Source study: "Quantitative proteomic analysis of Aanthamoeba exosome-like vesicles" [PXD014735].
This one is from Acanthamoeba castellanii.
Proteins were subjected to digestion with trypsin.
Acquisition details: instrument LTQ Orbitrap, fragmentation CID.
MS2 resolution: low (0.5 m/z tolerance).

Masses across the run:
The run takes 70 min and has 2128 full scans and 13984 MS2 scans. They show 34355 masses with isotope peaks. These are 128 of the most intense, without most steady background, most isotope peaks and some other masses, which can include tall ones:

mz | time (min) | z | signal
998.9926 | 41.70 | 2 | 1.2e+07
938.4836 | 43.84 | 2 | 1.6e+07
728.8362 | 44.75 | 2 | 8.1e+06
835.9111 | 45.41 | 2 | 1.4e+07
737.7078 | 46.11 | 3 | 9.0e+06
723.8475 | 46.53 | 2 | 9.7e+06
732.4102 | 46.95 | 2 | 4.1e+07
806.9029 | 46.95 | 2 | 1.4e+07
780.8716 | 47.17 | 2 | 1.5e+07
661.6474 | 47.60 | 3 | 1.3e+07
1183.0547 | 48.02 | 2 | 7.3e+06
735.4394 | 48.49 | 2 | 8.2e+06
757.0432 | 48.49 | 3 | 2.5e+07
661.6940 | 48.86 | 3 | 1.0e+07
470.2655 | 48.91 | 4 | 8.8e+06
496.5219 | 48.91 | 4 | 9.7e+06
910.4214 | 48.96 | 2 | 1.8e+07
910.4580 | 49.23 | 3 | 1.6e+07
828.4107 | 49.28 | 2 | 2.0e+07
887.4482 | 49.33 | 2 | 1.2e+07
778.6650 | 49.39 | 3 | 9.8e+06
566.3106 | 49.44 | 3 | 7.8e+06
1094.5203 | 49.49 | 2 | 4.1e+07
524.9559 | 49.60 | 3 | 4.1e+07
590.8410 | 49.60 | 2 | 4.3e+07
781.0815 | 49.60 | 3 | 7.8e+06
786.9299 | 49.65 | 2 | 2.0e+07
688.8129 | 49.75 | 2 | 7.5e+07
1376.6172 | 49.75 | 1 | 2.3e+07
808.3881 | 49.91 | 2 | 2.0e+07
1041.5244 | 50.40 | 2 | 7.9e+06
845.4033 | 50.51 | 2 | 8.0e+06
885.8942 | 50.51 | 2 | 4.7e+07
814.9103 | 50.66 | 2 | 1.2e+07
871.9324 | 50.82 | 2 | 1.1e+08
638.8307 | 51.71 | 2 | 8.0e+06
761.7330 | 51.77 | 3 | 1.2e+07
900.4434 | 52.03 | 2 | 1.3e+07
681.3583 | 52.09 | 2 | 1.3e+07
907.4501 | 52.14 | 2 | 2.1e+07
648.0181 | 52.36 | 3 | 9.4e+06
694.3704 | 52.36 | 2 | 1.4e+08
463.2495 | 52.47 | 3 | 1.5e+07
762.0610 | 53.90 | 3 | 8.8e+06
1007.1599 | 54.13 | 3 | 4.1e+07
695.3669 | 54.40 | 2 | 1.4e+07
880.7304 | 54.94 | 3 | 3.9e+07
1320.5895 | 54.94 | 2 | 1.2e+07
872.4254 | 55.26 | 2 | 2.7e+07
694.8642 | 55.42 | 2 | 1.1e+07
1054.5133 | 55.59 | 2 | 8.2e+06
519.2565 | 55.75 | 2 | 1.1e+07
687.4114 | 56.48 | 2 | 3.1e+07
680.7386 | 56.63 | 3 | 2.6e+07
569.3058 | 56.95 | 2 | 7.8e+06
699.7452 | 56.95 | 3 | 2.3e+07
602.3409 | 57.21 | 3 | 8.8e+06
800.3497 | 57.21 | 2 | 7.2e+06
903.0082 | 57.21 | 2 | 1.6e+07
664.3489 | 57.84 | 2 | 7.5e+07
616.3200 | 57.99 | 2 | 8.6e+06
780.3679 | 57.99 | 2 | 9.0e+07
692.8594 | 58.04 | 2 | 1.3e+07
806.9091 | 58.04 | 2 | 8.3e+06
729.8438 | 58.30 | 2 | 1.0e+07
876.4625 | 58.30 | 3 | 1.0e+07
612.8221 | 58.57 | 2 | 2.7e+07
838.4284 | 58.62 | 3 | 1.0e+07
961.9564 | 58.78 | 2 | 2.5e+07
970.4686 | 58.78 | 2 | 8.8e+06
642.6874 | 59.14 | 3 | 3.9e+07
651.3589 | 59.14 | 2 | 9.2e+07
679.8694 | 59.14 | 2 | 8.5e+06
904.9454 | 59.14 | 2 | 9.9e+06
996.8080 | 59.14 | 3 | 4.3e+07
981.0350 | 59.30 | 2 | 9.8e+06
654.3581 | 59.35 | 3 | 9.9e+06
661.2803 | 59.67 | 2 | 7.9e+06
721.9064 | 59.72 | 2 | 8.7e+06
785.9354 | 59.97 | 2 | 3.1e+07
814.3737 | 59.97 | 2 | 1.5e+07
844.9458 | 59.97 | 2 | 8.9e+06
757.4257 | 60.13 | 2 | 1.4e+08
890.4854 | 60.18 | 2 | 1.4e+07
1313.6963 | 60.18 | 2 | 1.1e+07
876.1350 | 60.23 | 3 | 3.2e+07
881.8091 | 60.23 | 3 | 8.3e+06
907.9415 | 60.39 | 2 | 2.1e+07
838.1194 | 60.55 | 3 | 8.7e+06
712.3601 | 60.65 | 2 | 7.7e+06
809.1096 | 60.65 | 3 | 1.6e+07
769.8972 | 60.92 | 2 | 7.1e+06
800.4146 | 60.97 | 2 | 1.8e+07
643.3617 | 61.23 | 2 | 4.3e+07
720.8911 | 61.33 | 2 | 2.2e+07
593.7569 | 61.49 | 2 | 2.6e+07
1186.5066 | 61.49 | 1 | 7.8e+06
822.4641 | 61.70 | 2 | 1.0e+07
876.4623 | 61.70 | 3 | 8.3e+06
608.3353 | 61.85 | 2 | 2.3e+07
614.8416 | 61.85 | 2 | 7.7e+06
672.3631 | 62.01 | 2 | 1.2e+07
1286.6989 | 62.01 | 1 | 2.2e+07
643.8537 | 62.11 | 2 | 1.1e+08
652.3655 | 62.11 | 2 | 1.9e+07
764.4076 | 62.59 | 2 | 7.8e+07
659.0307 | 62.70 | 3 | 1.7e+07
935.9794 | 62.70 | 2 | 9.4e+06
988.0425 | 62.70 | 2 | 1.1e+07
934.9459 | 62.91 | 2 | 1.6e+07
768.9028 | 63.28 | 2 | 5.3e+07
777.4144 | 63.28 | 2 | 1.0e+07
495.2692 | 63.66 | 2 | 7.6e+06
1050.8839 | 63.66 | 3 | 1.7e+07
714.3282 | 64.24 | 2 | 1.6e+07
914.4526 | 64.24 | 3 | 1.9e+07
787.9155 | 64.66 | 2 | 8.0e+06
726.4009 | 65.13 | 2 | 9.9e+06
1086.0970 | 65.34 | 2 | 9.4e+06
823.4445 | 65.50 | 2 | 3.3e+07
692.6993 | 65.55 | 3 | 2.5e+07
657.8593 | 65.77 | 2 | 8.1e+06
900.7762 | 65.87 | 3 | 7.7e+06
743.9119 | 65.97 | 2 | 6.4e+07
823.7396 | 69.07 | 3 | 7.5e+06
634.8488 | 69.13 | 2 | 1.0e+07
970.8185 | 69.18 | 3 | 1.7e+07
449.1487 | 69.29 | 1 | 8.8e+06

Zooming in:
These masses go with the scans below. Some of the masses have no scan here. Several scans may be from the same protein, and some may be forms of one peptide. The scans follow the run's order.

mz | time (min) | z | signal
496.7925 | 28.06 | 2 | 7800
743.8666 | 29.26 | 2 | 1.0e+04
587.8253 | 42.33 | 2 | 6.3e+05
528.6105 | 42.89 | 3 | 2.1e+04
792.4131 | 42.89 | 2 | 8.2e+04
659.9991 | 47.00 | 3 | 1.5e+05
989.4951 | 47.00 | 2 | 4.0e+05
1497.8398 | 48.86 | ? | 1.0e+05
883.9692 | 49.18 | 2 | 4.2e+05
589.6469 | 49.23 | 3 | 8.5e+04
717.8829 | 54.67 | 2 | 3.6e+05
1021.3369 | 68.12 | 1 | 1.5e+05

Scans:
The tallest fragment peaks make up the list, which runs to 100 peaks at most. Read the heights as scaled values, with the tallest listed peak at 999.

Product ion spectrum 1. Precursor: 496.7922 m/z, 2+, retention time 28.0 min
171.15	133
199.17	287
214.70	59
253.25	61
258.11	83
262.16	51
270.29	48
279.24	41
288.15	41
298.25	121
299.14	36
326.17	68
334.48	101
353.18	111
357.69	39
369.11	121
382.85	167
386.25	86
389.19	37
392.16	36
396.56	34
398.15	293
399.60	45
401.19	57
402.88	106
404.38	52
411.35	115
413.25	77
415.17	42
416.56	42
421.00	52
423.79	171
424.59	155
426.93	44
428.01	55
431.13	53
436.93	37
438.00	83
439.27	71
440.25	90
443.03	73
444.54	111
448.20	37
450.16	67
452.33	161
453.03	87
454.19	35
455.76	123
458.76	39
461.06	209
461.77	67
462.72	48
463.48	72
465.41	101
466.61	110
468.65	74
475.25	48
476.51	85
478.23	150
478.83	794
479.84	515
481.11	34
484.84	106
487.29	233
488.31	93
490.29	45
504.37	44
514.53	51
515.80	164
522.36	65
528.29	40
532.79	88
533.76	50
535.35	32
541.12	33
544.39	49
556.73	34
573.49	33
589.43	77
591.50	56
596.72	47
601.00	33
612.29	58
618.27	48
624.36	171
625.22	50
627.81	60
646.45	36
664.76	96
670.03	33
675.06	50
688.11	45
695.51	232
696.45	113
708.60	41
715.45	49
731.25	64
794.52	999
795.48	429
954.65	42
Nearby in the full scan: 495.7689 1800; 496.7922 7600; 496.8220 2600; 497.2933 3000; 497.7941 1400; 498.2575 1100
Peaks accounted for: 404.38 = y4; 461.06 = y5 +G; 624.36 = y6 +Y; 695.51 = y7 +A; 794.52 = y8 +V; 199.17 = b2 +VV; 298.25 = b3 +V; 369.11 = b4 +A; 589.43 = b6 +YG; 646.45 = b7 +G; 386.25 = y4-H2O; 171.15 = a2; 270.29 = a3; 625.22 = y6 iso1; 696.45 = y7 iso1; 795.48 = y8 iso1
Proposed peptide: VVVAYGGTVK (prob. 0.99)
Source protein: Uncharacterized protein (ACA1_244890, L8GKR8)

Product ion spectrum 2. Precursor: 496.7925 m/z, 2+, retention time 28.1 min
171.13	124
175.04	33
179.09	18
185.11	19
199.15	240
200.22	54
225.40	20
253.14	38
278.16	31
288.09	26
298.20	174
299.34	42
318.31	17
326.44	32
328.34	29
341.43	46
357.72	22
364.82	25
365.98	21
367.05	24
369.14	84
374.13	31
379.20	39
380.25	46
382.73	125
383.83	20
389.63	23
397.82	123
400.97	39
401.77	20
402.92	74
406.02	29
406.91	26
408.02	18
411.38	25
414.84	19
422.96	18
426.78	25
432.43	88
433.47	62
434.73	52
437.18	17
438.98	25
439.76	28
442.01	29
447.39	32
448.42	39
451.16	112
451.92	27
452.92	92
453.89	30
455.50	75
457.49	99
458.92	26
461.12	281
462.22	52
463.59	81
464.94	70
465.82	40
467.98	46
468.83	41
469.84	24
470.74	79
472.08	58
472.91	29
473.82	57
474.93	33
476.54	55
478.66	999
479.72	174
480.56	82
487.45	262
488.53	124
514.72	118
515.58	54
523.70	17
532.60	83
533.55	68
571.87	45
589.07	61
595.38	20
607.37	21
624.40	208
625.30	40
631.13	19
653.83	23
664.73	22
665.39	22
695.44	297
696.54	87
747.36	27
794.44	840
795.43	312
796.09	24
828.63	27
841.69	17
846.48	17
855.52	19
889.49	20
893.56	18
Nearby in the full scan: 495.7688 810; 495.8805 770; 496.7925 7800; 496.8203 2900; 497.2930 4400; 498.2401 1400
The same precursor as scan 1 and at about the same time. The peaks in common include scan 1's b2, b3, b4, y5, y6, y7 and y8.
Peaks accounted for: 461.12 = y5; 624.40 = y6 +Y; 695.44 = y7 +A; 794.44 = y8 +V; 397.82 = y8^2; 199.15 = b2 +VV; 298.20 = b3 +V; 369.14 = b4 +A; 747.36 = b8; 846.48 = b9 +V; 171.13 = a2; 462.22 = y5 iso1; 625.30 = y6 iso1; 696.54 = y7 iso1; 795.43 = y8 iso1
Proposed peptide: VVVAYGGTVK (prob. 0.99)
Source protein: Uncharacterized protein (ACA1_244890, L8GKR8)

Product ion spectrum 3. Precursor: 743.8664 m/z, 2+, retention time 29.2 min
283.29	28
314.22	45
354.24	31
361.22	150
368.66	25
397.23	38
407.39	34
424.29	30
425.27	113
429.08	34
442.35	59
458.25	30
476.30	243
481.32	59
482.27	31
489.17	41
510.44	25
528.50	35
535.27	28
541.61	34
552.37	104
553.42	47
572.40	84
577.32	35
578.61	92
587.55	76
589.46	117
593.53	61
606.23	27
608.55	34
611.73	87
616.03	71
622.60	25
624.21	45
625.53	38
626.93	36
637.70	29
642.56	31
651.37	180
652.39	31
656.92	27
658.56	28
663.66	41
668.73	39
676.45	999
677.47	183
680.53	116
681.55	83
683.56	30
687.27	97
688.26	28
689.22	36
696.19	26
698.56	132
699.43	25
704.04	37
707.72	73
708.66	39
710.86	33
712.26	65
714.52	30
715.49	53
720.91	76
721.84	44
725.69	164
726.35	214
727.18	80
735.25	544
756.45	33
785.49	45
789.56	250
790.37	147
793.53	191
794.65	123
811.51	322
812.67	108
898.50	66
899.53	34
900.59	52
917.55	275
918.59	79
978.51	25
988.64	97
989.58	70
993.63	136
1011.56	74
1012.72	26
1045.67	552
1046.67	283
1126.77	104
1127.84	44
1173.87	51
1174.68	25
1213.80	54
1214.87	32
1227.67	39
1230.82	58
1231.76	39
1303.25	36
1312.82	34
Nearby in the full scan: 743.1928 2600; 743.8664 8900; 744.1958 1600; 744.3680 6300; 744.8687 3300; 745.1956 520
Peaks accounted for: 361.22 = y3 +GER; 476.30 = y4 +D; 589.46 = y5 +L; 676.45 = y6 +S; 789.56 = y7 +I; 917.55 = y8 +Q; 988.64 = y9 +A; 1045.67 = y10 +G; 1230.82 = y12 +GQ; 651.37 = y13^2 +A; 687.27 = y14^2 +A; 314.22 = b5; 442.35 = b6 +Q; 698.56 = b9 +GAQ; 811.51 = b10 +I; 898.50 = b11 +S; 1011.56 = b12 +L; 1126.77 = b13 +D; 1312.82 = b15 +GE; 572.40 = y5-NH3; 900.59 = y8-NH3; 578.61 = y11-H2O^2; 1213.80 = y12-NH3; 424.29 = b6-H2O; 425.27 = b6-NH3; 481.32 = b7-H2O; 552.37 = b8-H2O; 680.53 = b9-H2O; 793.53 = b10-H2O; 993.63 = b12-H2O; 735.25 = parent-H2O^2; 677.47 = y6 iso1; 699.43 = b9 iso1; 790.37 = y7 iso1; 794.65 = b10-H2O iso1; 812.67 = b10 iso1; 918.59 = y8 iso1; 989.58 = y9 iso1; 1012.72 = b12 iso1; 1046.67 = y10 iso1; 1127.84 = b13 iso1; 1214.87 = y12-NH3 iso1; 1231.76 = y12 iso1
Proposed peptide: GGAAGQGAQISLDGER (prob. 0.99)
Source protein: Uncharacterized protein (ACA1_244890, L8GKR8)

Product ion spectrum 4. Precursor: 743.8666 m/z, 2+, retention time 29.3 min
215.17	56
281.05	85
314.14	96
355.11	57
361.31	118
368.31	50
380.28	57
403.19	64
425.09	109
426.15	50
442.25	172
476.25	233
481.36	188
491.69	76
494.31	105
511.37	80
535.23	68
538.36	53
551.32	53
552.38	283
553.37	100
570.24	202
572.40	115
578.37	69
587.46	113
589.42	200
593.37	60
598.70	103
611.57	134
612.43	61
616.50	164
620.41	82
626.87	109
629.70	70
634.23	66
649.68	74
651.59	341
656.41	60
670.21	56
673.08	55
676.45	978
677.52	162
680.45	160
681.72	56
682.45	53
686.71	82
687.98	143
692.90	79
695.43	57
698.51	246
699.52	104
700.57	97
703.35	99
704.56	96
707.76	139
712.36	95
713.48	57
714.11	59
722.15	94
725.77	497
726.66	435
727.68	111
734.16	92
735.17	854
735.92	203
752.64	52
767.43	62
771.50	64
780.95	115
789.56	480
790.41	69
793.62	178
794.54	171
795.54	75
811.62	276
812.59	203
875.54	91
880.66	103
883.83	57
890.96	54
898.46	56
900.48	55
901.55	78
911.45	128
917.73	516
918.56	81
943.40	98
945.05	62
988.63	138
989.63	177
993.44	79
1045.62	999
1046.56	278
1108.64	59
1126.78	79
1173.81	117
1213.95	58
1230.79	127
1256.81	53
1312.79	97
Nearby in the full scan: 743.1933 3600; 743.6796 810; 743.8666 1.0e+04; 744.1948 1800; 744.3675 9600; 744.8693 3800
Same precursor as scan 3 and at about the same time. Shared peaks include that scan's y5, y6, y7, y8, y9, y10, y12 and y13^2.
Peaks accounted for: 361.31 = y3 +GER; 476.25 = y4 +D; 589.42 = y5 +L; 676.45 = y6 +S; 789.56 = y7 +I; 917.73 = y8 +Q; 988.63 = y9 +A; 1045.62 = y10 +G; 1173.81 = y11 +Q; 587.46 = y11^2; 1230.79 = y12 +G; 651.59 = y13^2 +A; 314.14 = b5; 442.25 = b6 +Q; 570.24 = b8 +GA; 698.51 = b9 +Q; 811.62 = b10 +I; 898.46 = b11 +S; 1126.78 = b13 +LD; 1312.79 = b15 +GE; 572.40 = y5-NH3; 771.50 = y7-H2O; 900.48 = y8-NH3; 481.36 = b7-H2O; 552.38 = b8-H2O; 680.45 = b9-H2O; 793.62 = b10-H2O; 880.66 = b11-H2O; 1108.64 = b13-H2O; 735.17 = parent-H2O^2; 677.52 = y6 iso1; 699.52 = b9 iso1; 790.41 = y7 iso1; 918.56 = y8 iso1; 1046.56 = y10 iso1
Proposed peptide: GGAAGQGAQISLDGER (prob. 0.99)
Source protein: Uncharacterized protein (ACA1_244890, L8GKR8)

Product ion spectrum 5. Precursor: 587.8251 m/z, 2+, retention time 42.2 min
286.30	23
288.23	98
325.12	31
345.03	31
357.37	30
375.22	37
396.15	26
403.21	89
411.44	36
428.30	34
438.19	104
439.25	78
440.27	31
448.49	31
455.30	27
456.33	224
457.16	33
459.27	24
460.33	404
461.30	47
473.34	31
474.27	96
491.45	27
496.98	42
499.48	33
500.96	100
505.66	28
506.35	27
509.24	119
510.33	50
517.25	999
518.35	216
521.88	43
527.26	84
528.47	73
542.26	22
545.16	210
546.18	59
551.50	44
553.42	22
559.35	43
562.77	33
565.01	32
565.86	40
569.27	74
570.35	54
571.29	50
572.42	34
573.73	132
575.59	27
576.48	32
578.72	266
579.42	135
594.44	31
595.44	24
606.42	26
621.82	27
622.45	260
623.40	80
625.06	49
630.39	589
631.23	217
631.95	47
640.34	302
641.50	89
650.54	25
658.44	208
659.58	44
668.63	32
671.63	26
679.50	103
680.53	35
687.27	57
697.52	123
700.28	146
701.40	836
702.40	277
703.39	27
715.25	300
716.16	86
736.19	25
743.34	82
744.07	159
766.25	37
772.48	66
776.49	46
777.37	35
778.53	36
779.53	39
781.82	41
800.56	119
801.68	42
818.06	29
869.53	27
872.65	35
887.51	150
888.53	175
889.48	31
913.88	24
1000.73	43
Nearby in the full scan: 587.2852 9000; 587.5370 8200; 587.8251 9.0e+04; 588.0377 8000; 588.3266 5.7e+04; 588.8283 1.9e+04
Peaks accounted for: 403.21 = y3 +DLR; 460.33 = y4 +G; 517.25 = y5 +G; 630.39 = y6 +I; 701.40 = y7 +A; 800.56 = y8 +V; 500.96 = y10^2 +LS; 375.22 = b4; 474.27 = b5 +V; 658.44 = b7 +AI; 772.48 = b9 +GG; 456.33 = b5-H2O; 527.26 = b6-H2O; 640.34 = b7-H2O; 288.23 = y2 or b3; 887.51 = y9 or b10; 578.72 = parent-H2O^2; 457.16 = b5-H2O iso1; 461.30 = y4 iso1; 518.35 = y5 iso1; 631.23 = y6 iso1; 641.50 = b7-H2O iso1; 659.58 = b7 iso1; 702.40 = y7 iso1; 801.68 = y8 iso1
Proposed peptide: SSLSVAIGGDLR (prob. 0.99)
Source protein: Uncharacterized protein (ACA1_244890, L8GKR8)

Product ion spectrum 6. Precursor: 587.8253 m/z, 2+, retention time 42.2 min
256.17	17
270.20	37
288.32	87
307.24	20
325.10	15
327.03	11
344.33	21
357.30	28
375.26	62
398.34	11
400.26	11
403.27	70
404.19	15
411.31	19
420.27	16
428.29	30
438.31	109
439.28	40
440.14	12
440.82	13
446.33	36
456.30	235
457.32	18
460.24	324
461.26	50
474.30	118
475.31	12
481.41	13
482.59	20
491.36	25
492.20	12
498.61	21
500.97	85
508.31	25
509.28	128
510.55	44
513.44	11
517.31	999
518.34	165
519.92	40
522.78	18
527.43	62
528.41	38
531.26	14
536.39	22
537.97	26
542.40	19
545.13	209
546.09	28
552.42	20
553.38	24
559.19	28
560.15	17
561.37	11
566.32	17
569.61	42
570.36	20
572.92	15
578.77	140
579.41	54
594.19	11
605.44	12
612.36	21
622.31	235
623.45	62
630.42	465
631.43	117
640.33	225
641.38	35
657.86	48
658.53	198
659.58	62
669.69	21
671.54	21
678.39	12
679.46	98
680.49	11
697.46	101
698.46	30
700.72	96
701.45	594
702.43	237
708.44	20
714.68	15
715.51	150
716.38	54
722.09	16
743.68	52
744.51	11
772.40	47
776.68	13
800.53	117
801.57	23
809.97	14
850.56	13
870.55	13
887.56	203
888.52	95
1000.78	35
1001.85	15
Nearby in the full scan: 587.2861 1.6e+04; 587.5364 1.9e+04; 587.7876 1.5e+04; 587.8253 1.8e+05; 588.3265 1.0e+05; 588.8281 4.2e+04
Same precursor as scan 5 and at about the same time. The peaks in common include that scan's b9, y3, y4, y5, y6, y7, y8 and y10^2.
Peaks accounted for: 403.27 = y3 +DLR; 460.24 = y4 +G; 517.31 = y5 +G; 630.42 = y6 +I; 701.45 = y7 +A; 800.53 = y8 +V; 500.97 = y10^2 +LS; 375.26 = b4; 474.30 = b5 +V; 658.53 = b7 +AI; 715.51 = b8 +G; 772.40 = b9 +G; 612.36 = y6-H2O; 357.30 = b4-H2O; 456.30 = b5-H2O; 527.43 = b6-H2O; 640.33 = b7-H2O; 697.46 = b8-H2O; 446.33 = a5; 288.32 = y2 or b3; 887.56 = y9 or b10; 578.77 = parent-H2O^2; 404.19 = y3 iso1; 457.32 = b5-H2O iso1; 461.26 = y4 iso1; 475.31 = b5 iso1; 518.34 = y5 iso1; 631.43 = y6 iso1; 641.38 = b7-H2O iso1; 659.58 = b7 iso1; 698.46 = b8-H2O iso1; 702.43 = y7 iso1; 716.38 = b8 iso1; 801.57 = y8 iso1
Proposed peptide: SSLSVAIGGDLR (prob. 0.99)
Source protein: Uncharacterized protein (ACA1_244890, L8GKR8)

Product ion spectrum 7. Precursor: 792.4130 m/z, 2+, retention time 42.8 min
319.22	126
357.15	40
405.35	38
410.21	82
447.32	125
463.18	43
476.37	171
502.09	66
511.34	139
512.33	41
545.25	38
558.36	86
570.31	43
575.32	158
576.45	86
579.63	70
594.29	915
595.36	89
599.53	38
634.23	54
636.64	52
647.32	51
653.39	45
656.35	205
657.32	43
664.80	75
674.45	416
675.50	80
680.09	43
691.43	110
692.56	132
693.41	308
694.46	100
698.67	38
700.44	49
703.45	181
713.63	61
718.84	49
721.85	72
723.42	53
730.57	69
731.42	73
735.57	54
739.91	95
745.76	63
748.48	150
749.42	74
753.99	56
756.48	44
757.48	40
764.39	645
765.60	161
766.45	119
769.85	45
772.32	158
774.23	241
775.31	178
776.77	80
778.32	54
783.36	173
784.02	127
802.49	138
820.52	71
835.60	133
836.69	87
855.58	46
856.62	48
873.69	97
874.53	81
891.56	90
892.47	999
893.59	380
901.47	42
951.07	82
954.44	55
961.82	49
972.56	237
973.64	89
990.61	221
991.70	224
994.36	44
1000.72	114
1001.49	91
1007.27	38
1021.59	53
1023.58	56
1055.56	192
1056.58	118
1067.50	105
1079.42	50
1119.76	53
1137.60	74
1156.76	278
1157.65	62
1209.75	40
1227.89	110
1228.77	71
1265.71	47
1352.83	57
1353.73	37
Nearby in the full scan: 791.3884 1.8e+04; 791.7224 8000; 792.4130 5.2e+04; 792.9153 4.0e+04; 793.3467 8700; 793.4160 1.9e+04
Peaks accounted for: 319.22 = y3 +SGR; 447.32 = y4 +Q; 594.29 = y5 +F; 693.41 = y6 +V; 764.39 = y7 +A; 835.60 = y8 +A; 892.47 = y9 +G; 1055.56 = y10 +Y; 700.44 = y14^2; 357.15 = b4; 749.42 = b8; 820.52 = b9 +A; 891.56 = b10 +A; 990.61 = b11 +V; 1137.60 = b12 +F; 1265.71 = b13 +Q; 1352.83 = b14 +S; 410.21 = b5-H2O; 511.34 = b6-H2O; 674.45 = b7-H2O; 731.42 = b8-H2O; 802.49 = b9-H2O; 972.56 = b11-H2O; 783.36 = parent-H2O^2; 595.36 = y5 iso1; 675.50 = b7-H2O iso1; 694.46 = y6 iso1; 836.69 = y8 iso1; 893.59 = y9 iso1; 973.64 = b11-H2O iso1; 1056.58 = y10 iso1; 1353.73 = b14 iso1
Proposed peptide: ALATATYGAAVFQSGR (prob. 0.99)
Source protein: Uncharacterized protein (ACA1_244890, L8GKR8)

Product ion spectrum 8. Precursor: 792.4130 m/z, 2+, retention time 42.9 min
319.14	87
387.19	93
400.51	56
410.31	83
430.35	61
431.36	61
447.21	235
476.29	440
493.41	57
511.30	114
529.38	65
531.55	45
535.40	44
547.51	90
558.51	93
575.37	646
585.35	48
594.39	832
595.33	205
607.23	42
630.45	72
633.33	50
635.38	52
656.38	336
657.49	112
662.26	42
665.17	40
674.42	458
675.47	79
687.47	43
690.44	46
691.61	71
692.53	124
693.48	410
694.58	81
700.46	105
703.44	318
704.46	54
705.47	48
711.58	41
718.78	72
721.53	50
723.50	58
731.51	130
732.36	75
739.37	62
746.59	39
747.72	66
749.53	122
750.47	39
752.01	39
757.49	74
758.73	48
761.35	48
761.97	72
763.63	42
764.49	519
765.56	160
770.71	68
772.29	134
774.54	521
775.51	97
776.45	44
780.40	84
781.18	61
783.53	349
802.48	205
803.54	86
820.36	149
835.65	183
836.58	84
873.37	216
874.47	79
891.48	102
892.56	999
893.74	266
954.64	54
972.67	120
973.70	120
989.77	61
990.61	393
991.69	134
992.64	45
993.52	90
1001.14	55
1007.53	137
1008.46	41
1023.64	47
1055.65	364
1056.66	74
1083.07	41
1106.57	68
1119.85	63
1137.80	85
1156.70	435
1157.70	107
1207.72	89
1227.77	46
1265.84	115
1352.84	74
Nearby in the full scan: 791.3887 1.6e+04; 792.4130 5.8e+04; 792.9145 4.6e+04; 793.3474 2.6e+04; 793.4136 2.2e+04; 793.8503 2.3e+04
The same precursor as scan 7 and at about the same time. Shared peaks include that scan's y3, y5, y6, y7, y8, y9, y10 and y14^2.
Peaks accounted for: 319.14 = y3 +SGR; 594.39 = y5 +FQ; 693.48 = y6 +V; 764.49 = y7 +A; 835.65 = y8 +A; 892.56 = y9 +G; 1055.65 = y10 +Y; 1156.70 = y11 +T; 1227.77 = y12 +A; 700.46 = y14^2 +AT; 529.38 = b6; 692.53 = b7 +Y; 749.53 = b8 +G; 820.36 = b9 +A; 891.48 = b10 +A; 990.61 = b11 +V; 1137.80 = b12 +F; 1265.84 = b13 +Q; 1352.84 = b14 +S; 430.35 = y4-NH3; 410.31 = b5-H2O; 511.30 = b6-H2O; 674.42 = b7-H2O; 731.51 = b8-H2O; 802.48 = b9-H2O; 972.67 = b11-H2O; 447.21 = y4 or y9^2; 783.53 = parent-H2O^2; 595.33 = y5 iso1; 694.58 = y6 iso1; 732.36 = b8-H2O iso1; 750.47 = b8 iso1; 765.56 = y7 iso1; 803.54 = b9-H2O iso1; 836.58 = y8 iso1; 893.74 = y9 iso1; 991.69 = b11 iso1; 1056.66 = y10 iso1; 1157.70 = y11 iso1
Proposed peptide: ALATATYGAAVFQSGR (prob. 0.99)
Source protein: Uncharacterized protein (ACA1_244890, L8GKR8)

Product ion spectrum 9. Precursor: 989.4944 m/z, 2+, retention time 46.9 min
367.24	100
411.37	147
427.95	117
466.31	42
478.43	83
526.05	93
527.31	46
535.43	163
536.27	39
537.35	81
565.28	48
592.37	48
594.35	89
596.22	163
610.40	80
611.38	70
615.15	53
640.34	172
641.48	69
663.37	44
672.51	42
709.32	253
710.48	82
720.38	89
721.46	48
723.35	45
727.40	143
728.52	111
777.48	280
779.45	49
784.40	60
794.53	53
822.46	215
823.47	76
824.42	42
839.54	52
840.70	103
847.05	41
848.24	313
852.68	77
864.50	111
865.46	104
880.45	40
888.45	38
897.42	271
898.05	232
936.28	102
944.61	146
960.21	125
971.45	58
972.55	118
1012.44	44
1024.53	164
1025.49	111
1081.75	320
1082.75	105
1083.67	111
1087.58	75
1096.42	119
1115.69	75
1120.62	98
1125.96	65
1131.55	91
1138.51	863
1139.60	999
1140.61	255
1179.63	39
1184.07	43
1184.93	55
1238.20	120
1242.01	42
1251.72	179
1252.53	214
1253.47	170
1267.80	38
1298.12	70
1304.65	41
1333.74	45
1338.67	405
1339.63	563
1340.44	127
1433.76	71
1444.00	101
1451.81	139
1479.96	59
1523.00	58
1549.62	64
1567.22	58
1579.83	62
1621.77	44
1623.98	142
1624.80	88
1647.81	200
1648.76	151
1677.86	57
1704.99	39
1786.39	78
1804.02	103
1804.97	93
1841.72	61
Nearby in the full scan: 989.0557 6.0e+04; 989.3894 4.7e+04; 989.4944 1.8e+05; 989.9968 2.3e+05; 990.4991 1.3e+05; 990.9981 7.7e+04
Peaks accounted for: 478.43 = y4; 535.43 = y5 +G; 663.37 = y6 +Q; 720.38 = y7 +G; 777.48 = y8 +G; 864.50 = y9 +S; 1024.53 = y10 +C(+57.02); 1081.75 = y11 +G; 1138.51 = y12 +G; 1251.72 = y13 +I; 1338.67 = y14 +S; 1451.81 = y15 +I; 1623.98 = y17 +GD; 848.24 = y18^2 +A; 527.31 = b6; 640.34 = b7 +I; 727.40 = b8 +S; 840.70 = b9 +I; 1647.81 = b18; 1704.99 = b19 +G; 1804.02 = b20 +V; 1120.62 = y12-H2O; 1433.76 = y15-H2O; 1677.86 = y18-NH3; 709.32 = b8-H2O; 822.46 = b9-H2O; 897.42 = b10 or y19^2; 536.27 = y5 iso1; 641.48 = b7 iso1; 710.48 = b8-H2O iso1; 721.46 = y7 iso1; 823.47 = b9-H2O iso1; 1025.49 = y10 iso1; 1082.75 = y11 iso1; 1624.80 = y17 iso1; 1648.76 = b18 iso1; 1804.97 = b20 iso1
Proposed peptide: LAVAGDISIGGC(+57.02)SGGQGFGVR (prob. 0.99)
Source protein: Uncharacterized protein (ACA1_244890, L8GKR8)

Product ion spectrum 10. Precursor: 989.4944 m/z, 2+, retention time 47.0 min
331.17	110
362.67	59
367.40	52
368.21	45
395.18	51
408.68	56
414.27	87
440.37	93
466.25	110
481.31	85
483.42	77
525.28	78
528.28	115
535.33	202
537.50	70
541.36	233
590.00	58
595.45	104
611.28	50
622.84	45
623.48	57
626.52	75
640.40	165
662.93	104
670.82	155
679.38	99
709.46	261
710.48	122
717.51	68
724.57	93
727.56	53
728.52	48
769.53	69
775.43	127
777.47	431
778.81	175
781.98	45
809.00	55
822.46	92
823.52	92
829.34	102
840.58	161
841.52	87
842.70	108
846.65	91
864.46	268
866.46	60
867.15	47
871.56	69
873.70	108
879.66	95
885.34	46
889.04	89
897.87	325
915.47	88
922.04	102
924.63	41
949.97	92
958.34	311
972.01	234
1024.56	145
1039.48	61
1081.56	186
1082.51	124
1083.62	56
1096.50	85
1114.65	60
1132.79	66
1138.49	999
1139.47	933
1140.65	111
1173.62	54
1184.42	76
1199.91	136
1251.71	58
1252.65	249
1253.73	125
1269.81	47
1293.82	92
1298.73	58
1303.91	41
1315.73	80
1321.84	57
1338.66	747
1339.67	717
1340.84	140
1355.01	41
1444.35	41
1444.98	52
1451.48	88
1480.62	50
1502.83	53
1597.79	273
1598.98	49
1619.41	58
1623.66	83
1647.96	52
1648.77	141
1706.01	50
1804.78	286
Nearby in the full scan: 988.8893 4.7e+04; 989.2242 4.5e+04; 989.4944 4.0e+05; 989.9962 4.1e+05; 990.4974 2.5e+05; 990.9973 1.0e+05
Same precursor as scan 9 and at about the same time. The peaks in common include that scan's y8, y9, y10, y11, y12, y13, y14 and y17.
Peaks accounted for: 331.17 = y3 +GVR; 535.33 = y5 +GF; 777.47 = y8 +GGQ; 864.46 = y9 +S; 1024.56 = y10 +C(+57.02); 1081.56 = y11 +G; 541.36 = y11^2; 1138.49 = y12 +G; 1251.71 = y13 +I; 626.52 = y13^2; 1338.66 = y14 +S; 1623.66 = y17 +GDI; 897.87 = y19^2 +VA; 640.40 = b7; 727.56 = b8 +S; 840.58 = b9 +I; 1114.65 = b12 +GGC(+57.02); 1315.73 = b15 +SGG; 1647.96 = b18 +QGF; 709.46 = b8-H2O; 822.46 = b9-H2O; 1096.50 = b12-H2O; 1173.62 = a13; 710.48 = b8-H2O iso1; 841.52 = b9 iso1; 1082.51 = y11 iso1; 1339.67 = y14 iso1
Proposed peptide: LAVAGDISIGGC(+57.02)SGGQGFGVR (prob. 0.99)
Source protein: Uncharacterized protein (ACA1_244890, L8GKR8)

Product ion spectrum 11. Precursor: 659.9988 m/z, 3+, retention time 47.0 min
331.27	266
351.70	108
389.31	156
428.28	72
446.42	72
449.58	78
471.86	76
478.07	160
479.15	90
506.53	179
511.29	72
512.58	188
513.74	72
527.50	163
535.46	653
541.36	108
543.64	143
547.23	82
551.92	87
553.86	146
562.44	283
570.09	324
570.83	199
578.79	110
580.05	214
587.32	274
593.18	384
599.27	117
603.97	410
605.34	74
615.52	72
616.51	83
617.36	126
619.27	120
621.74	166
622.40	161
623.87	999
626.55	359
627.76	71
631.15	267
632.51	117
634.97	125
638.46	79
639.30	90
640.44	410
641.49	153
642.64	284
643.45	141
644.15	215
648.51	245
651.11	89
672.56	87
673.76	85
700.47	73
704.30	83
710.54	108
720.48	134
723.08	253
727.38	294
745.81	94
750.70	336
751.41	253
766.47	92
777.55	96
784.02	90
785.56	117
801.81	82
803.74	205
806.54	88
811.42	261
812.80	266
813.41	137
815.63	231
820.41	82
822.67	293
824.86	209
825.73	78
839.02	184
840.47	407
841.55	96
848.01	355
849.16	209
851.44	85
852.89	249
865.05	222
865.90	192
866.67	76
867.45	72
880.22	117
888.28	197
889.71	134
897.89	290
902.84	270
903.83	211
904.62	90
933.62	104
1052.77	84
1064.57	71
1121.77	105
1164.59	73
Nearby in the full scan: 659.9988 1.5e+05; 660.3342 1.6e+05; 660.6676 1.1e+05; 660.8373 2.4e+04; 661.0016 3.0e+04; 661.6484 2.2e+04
Same neutral mass as scan 9, at another charge and at about the same time. The peaks in common include that scan's b7, b8, b9, y5, y7, y8 and y18^2.
Peaks accounted for: 331.27 = y3 +GVR; 535.46 = y5 +GF; 720.48 = y7 +GQ; 777.55 = y8 +G; 541.36 = y11^2 +GC(+57.02)S; 570.09 = y12^2 +G; 626.55 = y13^2 +I; 784.02 = y16^2 +DIS; 848.01 = y18^2 +AG; 640.44 = b7; 727.38 = b8 +S; 840.47 = b9 +I; 449.58 = b10^2 +G; 750.70 = b17^2; 1064.57 = y11-NH3; 622.40 = b7-H2O; 641.49 = b7 iso1; 841.55 = b9 iso1
Proposed peptide: LAVAGDISIGGC(+57.02)SGGQGFGVR (prob. 0.99)
Source protein: Uncharacterized protein (ACA1_244890, L8GKR8)

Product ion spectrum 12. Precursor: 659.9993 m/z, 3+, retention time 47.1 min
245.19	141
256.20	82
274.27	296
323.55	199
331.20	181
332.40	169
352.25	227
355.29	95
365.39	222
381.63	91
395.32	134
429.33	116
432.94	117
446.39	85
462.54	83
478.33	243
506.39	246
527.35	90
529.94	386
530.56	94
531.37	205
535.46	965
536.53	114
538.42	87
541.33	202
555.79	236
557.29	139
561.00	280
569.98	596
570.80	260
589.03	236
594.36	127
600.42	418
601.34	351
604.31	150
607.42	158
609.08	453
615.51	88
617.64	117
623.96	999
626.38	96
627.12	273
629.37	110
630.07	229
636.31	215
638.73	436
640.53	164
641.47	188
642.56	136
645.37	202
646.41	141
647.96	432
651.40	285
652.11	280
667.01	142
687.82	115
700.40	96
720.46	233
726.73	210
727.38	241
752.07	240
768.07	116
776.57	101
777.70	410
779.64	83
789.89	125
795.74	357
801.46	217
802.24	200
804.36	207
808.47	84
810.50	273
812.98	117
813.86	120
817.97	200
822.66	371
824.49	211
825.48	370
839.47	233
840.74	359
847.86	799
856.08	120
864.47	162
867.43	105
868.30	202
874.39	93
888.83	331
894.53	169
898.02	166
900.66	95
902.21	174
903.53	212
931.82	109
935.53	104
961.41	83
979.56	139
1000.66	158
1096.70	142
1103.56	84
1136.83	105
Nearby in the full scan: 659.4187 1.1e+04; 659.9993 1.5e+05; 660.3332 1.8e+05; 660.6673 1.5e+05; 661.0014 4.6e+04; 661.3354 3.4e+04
Same precursor as scan 11 and at about the same time. The peaks in common include scan 11's y3, y5, y7, y8, y11^2, y12^2, y13^2 and y18^2.
Peaks accounted for: 274.27 = y2 +VR; 331.20 = y3 +G; 478.33 = y4 +F; 535.46 = y5 +G; 720.46 = y7 +GQ; 777.70 = y8 +G; 864.47 = y9 +S; 541.33 = y11^2 +GC(+57.02); 569.98 = y12^2 +G; 626.38 = y13^2 +I; 726.73 = y15^2 +IS; 847.86 = y18^2 +AGD; 355.29 = b4; 527.35 = b6 +GD; 640.53 = b7 +I; 840.74 = b9 +SI; 630.07 = b14^2; 824.49 = b18^2; 822.66 = b9-H2O; 536.53 = y5 iso1
Proposed peptide: LAVAGDISIGGC(+57.02)SGGQGFGVR (prob. 0.99)
Source protein: Uncharacterized protein (ACA1_244890, L8GKR8)

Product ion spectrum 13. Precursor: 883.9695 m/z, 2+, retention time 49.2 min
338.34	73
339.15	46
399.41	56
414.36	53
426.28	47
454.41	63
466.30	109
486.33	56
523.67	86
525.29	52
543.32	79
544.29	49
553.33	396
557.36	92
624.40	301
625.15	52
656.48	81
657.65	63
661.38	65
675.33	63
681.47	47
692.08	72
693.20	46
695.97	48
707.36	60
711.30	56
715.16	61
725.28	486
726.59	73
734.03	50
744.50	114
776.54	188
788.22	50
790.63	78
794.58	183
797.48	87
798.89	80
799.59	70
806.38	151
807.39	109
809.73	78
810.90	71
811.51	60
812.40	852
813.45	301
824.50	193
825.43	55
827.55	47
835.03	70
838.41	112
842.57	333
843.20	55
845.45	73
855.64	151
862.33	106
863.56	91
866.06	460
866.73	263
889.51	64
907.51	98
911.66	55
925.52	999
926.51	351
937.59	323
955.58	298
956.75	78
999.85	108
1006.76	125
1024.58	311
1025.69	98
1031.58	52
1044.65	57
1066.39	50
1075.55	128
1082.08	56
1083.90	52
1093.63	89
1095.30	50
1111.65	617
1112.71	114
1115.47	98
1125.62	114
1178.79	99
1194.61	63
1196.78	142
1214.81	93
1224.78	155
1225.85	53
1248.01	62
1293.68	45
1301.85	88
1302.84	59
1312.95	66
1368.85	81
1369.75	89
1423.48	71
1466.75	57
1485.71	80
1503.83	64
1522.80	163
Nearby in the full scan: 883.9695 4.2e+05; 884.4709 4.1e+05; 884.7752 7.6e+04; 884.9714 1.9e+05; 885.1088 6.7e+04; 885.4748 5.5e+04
Peaks accounted for: 466.30 = y4; 553.33 = y5 +S; 624.40 = y6 +A; 725.28 = y7 +T; 812.40 = y8 +S; 925.52 = y9 +L; 1024.58 = y10 +V; 1111.65 = y11 +S; 1224.78 = y12 +L; 1368.85 = y14 +GS; 798.89 = y16^2 +ID; 399.41 = b4; 543.32 = b6 +GS; 656.48 = b7 +L; 842.57 = b9 +SV; 955.58 = b10 +L; 1214.81 = b13 +STA; 1301.85 = b14 +S; 707.36 = y7-H2O; 907.51 = y9-H2O; 1093.63 = y11-H2O; 1293.68 = y13-H2O; 1466.75 = y15-NH3; 525.29 = b6-H2O; 824.50 = b9-H2O; 937.59 = b10-H2O; 1125.62 = b12-H2O; 1196.78 = b13-H2O; 1503.83 = b16-H2O; 813.45 = y8 iso1; 825.43 = b9-H2O iso1; 926.51 = y9 iso1; 956.75 = b10 iso1; 1025.69 = y10 iso1; 1112.71 = y11 iso1; 1225.85 = y12 iso1; 1302.84 = b14 iso1
Proposed peptide: VAIDGSLSVLSTASGYAR (prob. 0.99)
Source protein: Uncharacterized protein (ACA1_244890, L8GKR8)

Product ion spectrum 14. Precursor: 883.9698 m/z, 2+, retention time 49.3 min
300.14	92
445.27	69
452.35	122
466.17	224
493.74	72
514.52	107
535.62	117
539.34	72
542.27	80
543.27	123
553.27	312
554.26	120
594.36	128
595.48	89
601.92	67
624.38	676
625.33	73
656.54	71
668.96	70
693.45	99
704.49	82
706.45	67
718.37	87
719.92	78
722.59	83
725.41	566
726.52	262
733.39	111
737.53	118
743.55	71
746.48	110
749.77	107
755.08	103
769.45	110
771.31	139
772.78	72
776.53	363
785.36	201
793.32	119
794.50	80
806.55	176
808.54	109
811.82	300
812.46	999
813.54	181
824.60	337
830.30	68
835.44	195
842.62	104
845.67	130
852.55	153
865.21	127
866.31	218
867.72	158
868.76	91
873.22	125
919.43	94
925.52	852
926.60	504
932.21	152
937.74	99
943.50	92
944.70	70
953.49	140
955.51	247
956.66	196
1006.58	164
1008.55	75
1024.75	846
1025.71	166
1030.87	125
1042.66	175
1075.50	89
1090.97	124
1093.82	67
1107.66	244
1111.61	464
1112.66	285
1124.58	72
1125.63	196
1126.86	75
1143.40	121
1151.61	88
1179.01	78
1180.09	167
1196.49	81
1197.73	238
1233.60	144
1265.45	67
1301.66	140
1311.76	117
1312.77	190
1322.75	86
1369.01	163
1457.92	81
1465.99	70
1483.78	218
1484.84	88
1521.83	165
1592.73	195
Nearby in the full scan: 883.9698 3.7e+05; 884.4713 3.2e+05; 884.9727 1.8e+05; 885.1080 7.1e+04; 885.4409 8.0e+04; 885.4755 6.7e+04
Same precursor as scan 13 and at about the same time. The peaks in common include that scan's y4, y5, y6, y7, y8, y9, y10 and y11.
Peaks accounted for: 466.17 = y4; 553.27 = y5 +S; 624.38 = y6 +A; 725.41 = y7 +T; 812.46 = y8 +S; 925.52 = y9 +L; 1024.75 = y10 +V; 1111.61 = y11 +S; 1311.76 = y13 +SL; 1483.78 = y15 +DG; 543.27 = b6; 743.55 = b8 +LS; 842.62 = b9 +V; 955.51 = b10 +L; 1042.66 = b11 +S; 1301.66 = b14 +TAS; 1521.83 = b16 +GY; 1592.73 = b17 +A; 1006.58 = y10-H2O; 1125.63 = b12-H2O; 554.26 = y5 iso1; 625.33 = y6 iso1; 726.52 = y7 iso1; 813.54 = y8 iso1; 926.60 = y9 iso1; 1025.71 = y10 iso1; 1112.66 = y11 iso1; 1484.84 = y15 iso1
Proposed peptide: VAIDGSLSVLSTASGYAR (prob. 0.99)
Source protein: Uncharacterized protein (ACA1_244890, L8GKR8)

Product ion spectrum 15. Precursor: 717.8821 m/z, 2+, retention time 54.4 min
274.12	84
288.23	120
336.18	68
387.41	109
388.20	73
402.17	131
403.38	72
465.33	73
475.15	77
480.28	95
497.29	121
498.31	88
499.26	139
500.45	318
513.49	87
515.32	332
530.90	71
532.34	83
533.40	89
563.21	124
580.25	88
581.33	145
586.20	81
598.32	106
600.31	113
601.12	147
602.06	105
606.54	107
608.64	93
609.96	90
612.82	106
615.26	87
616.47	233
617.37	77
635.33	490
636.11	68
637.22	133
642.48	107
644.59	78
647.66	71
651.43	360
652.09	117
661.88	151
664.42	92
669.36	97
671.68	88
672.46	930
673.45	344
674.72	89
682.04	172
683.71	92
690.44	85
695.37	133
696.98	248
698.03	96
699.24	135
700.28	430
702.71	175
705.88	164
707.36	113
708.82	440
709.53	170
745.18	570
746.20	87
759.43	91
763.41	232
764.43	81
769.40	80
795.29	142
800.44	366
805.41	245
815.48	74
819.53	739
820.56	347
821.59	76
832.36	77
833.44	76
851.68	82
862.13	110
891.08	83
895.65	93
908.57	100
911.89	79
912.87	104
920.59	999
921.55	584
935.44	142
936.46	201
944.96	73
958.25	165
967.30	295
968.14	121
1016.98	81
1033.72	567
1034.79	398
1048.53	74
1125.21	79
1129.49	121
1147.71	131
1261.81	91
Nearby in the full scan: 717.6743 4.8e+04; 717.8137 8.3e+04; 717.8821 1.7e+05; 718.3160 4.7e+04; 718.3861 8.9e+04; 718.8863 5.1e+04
Peaks accounted for: 288.23 = y2 +LR; 387.41 = y3 +V; 500.45 = y4 +L; 672.46 = y6 +GD; 819.53 = y7 +F; 920.59 = y8 +T; 1033.72 = y9 +L; 609.96 = y11^2 +GQ; 274.12 = b3 +SEG; 402.17 = b4 +Q; 515.32 = b5 +L; 616.47 = b6 +T; 763.41 = b7 +F; 935.44 = b9 +GD; 1048.53 = b10 +L; 1147.71 = b11 +V; 497.29 = b5-H2O; 598.32 = b6-H2O; 708.82 = parent-H2O^2; 617.37 = b6 iso1; 673.45 = y6 iso1; 764.43 = b7 iso1; 820.56 = y7 iso1; 921.55 = y8 iso1; 1034.79 = y9 iso1
Proposed peptide: SEGQLTFGDLVLR (prob. 0.99)
Source protein: Uncharacterized protein (ACA1_244890, L8GKR8)

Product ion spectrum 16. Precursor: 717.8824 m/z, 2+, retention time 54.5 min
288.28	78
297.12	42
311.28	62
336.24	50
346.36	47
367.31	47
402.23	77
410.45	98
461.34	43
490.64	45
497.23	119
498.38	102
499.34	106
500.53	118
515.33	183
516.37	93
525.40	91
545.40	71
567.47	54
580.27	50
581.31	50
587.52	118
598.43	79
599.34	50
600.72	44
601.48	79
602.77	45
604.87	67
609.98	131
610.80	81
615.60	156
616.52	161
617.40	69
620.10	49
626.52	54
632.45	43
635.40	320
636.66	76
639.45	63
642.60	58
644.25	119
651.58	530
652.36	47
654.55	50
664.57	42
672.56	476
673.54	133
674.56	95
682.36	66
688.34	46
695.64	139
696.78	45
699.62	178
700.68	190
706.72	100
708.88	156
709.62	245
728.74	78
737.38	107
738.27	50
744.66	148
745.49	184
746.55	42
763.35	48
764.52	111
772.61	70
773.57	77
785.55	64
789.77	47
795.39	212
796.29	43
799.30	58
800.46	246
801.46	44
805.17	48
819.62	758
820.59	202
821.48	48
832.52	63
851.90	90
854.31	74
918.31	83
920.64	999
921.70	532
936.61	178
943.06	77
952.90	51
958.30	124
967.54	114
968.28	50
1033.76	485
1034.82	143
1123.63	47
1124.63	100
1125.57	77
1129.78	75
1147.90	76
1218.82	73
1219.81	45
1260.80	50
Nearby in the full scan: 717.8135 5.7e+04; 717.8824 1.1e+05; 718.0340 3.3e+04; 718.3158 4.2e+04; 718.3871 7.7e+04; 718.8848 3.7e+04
Same precursor as scan 15 and at about the same time. The peaks in common include that scan's b6, y2, y4, y6, y7, y8, y9 and y11^2.
Peaks accounted for: 288.28 = y2 +LR; 500.53 = y4 +LV; 615.60 = y5 +D; 672.56 = y6 +G; 819.62 = y7 +F; 410.45 = y7^2; 920.64 = y8 +T; 1033.76 = y9 +L; 1218.82 = y11 +GQ; 609.98 = y11^2; 402.23 = b4; 515.33 = b5 +L; 616.52 = b6 +T; 1260.80 = b12; 654.55 = y6-H2O; 745.49 = b7-H2O; 1129.78 = b11-H2O; 708.88 = parent-H2O^2; 617.40 = b6 iso1; 673.54 = y6 iso1; 921.70 = y8 iso1; 1034.82 = y9 iso1; 1219.81 = y11 iso1
Proposed peptide: SEGQLTFGDLVLR (prob. 0.99)
Source protein: Uncharacterized protein (ACA1_244890, L8GKR8)

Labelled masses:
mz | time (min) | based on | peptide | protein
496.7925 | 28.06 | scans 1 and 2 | VVVAYGGTVK | Uncharacterized protein (L8GKR8)
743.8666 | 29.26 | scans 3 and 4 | GGAAGQGAQISLDGER | Uncharacterized protein (L8GKR8)
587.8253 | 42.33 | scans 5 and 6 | SSLSVAIGGDLR | Uncharacterized protein (L8GKR8)
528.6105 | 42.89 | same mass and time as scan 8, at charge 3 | ALATATYGAAVFQSGR | Uncharacterized protein (L8GKR8)
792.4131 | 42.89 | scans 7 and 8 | ALATATYGAAVFQSGR | Uncharacterized protein (L8GKR8)
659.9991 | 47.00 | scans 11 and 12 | LAVAGDISIGGC(+57.02)SGGQGFGVR | Uncharacterized protein (L8GKR8)
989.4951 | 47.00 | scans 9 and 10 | LAVAGDISIGGC(+57.02)SGGQGFGVR | Uncharacterized protein (L8GKR8)
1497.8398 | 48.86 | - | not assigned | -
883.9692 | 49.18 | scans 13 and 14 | VAIDGSLSVLSTASGYAR | Uncharacterized protein (L8GKR8)
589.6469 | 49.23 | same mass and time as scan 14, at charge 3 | VAIDGSLSVLSTASGYAR | Uncharacterized protein (L8GKR8)
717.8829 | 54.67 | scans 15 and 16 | SEGQLTFGDLVLR | Uncharacterized protein (L8GKR8)
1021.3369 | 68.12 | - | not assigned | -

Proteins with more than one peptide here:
- Scans 1, 2, 3, 4, 5, 6, 7, 8, 9, 10, 11, 12, 13, 14, 15 and 16: 7 peptides of Uncharacterized protein (ACA1_244890, L8GKR8). These scans cover residues 157-174, 365-374, 492-503, 545-565, 829-857 and 860-875 of its 994 residues.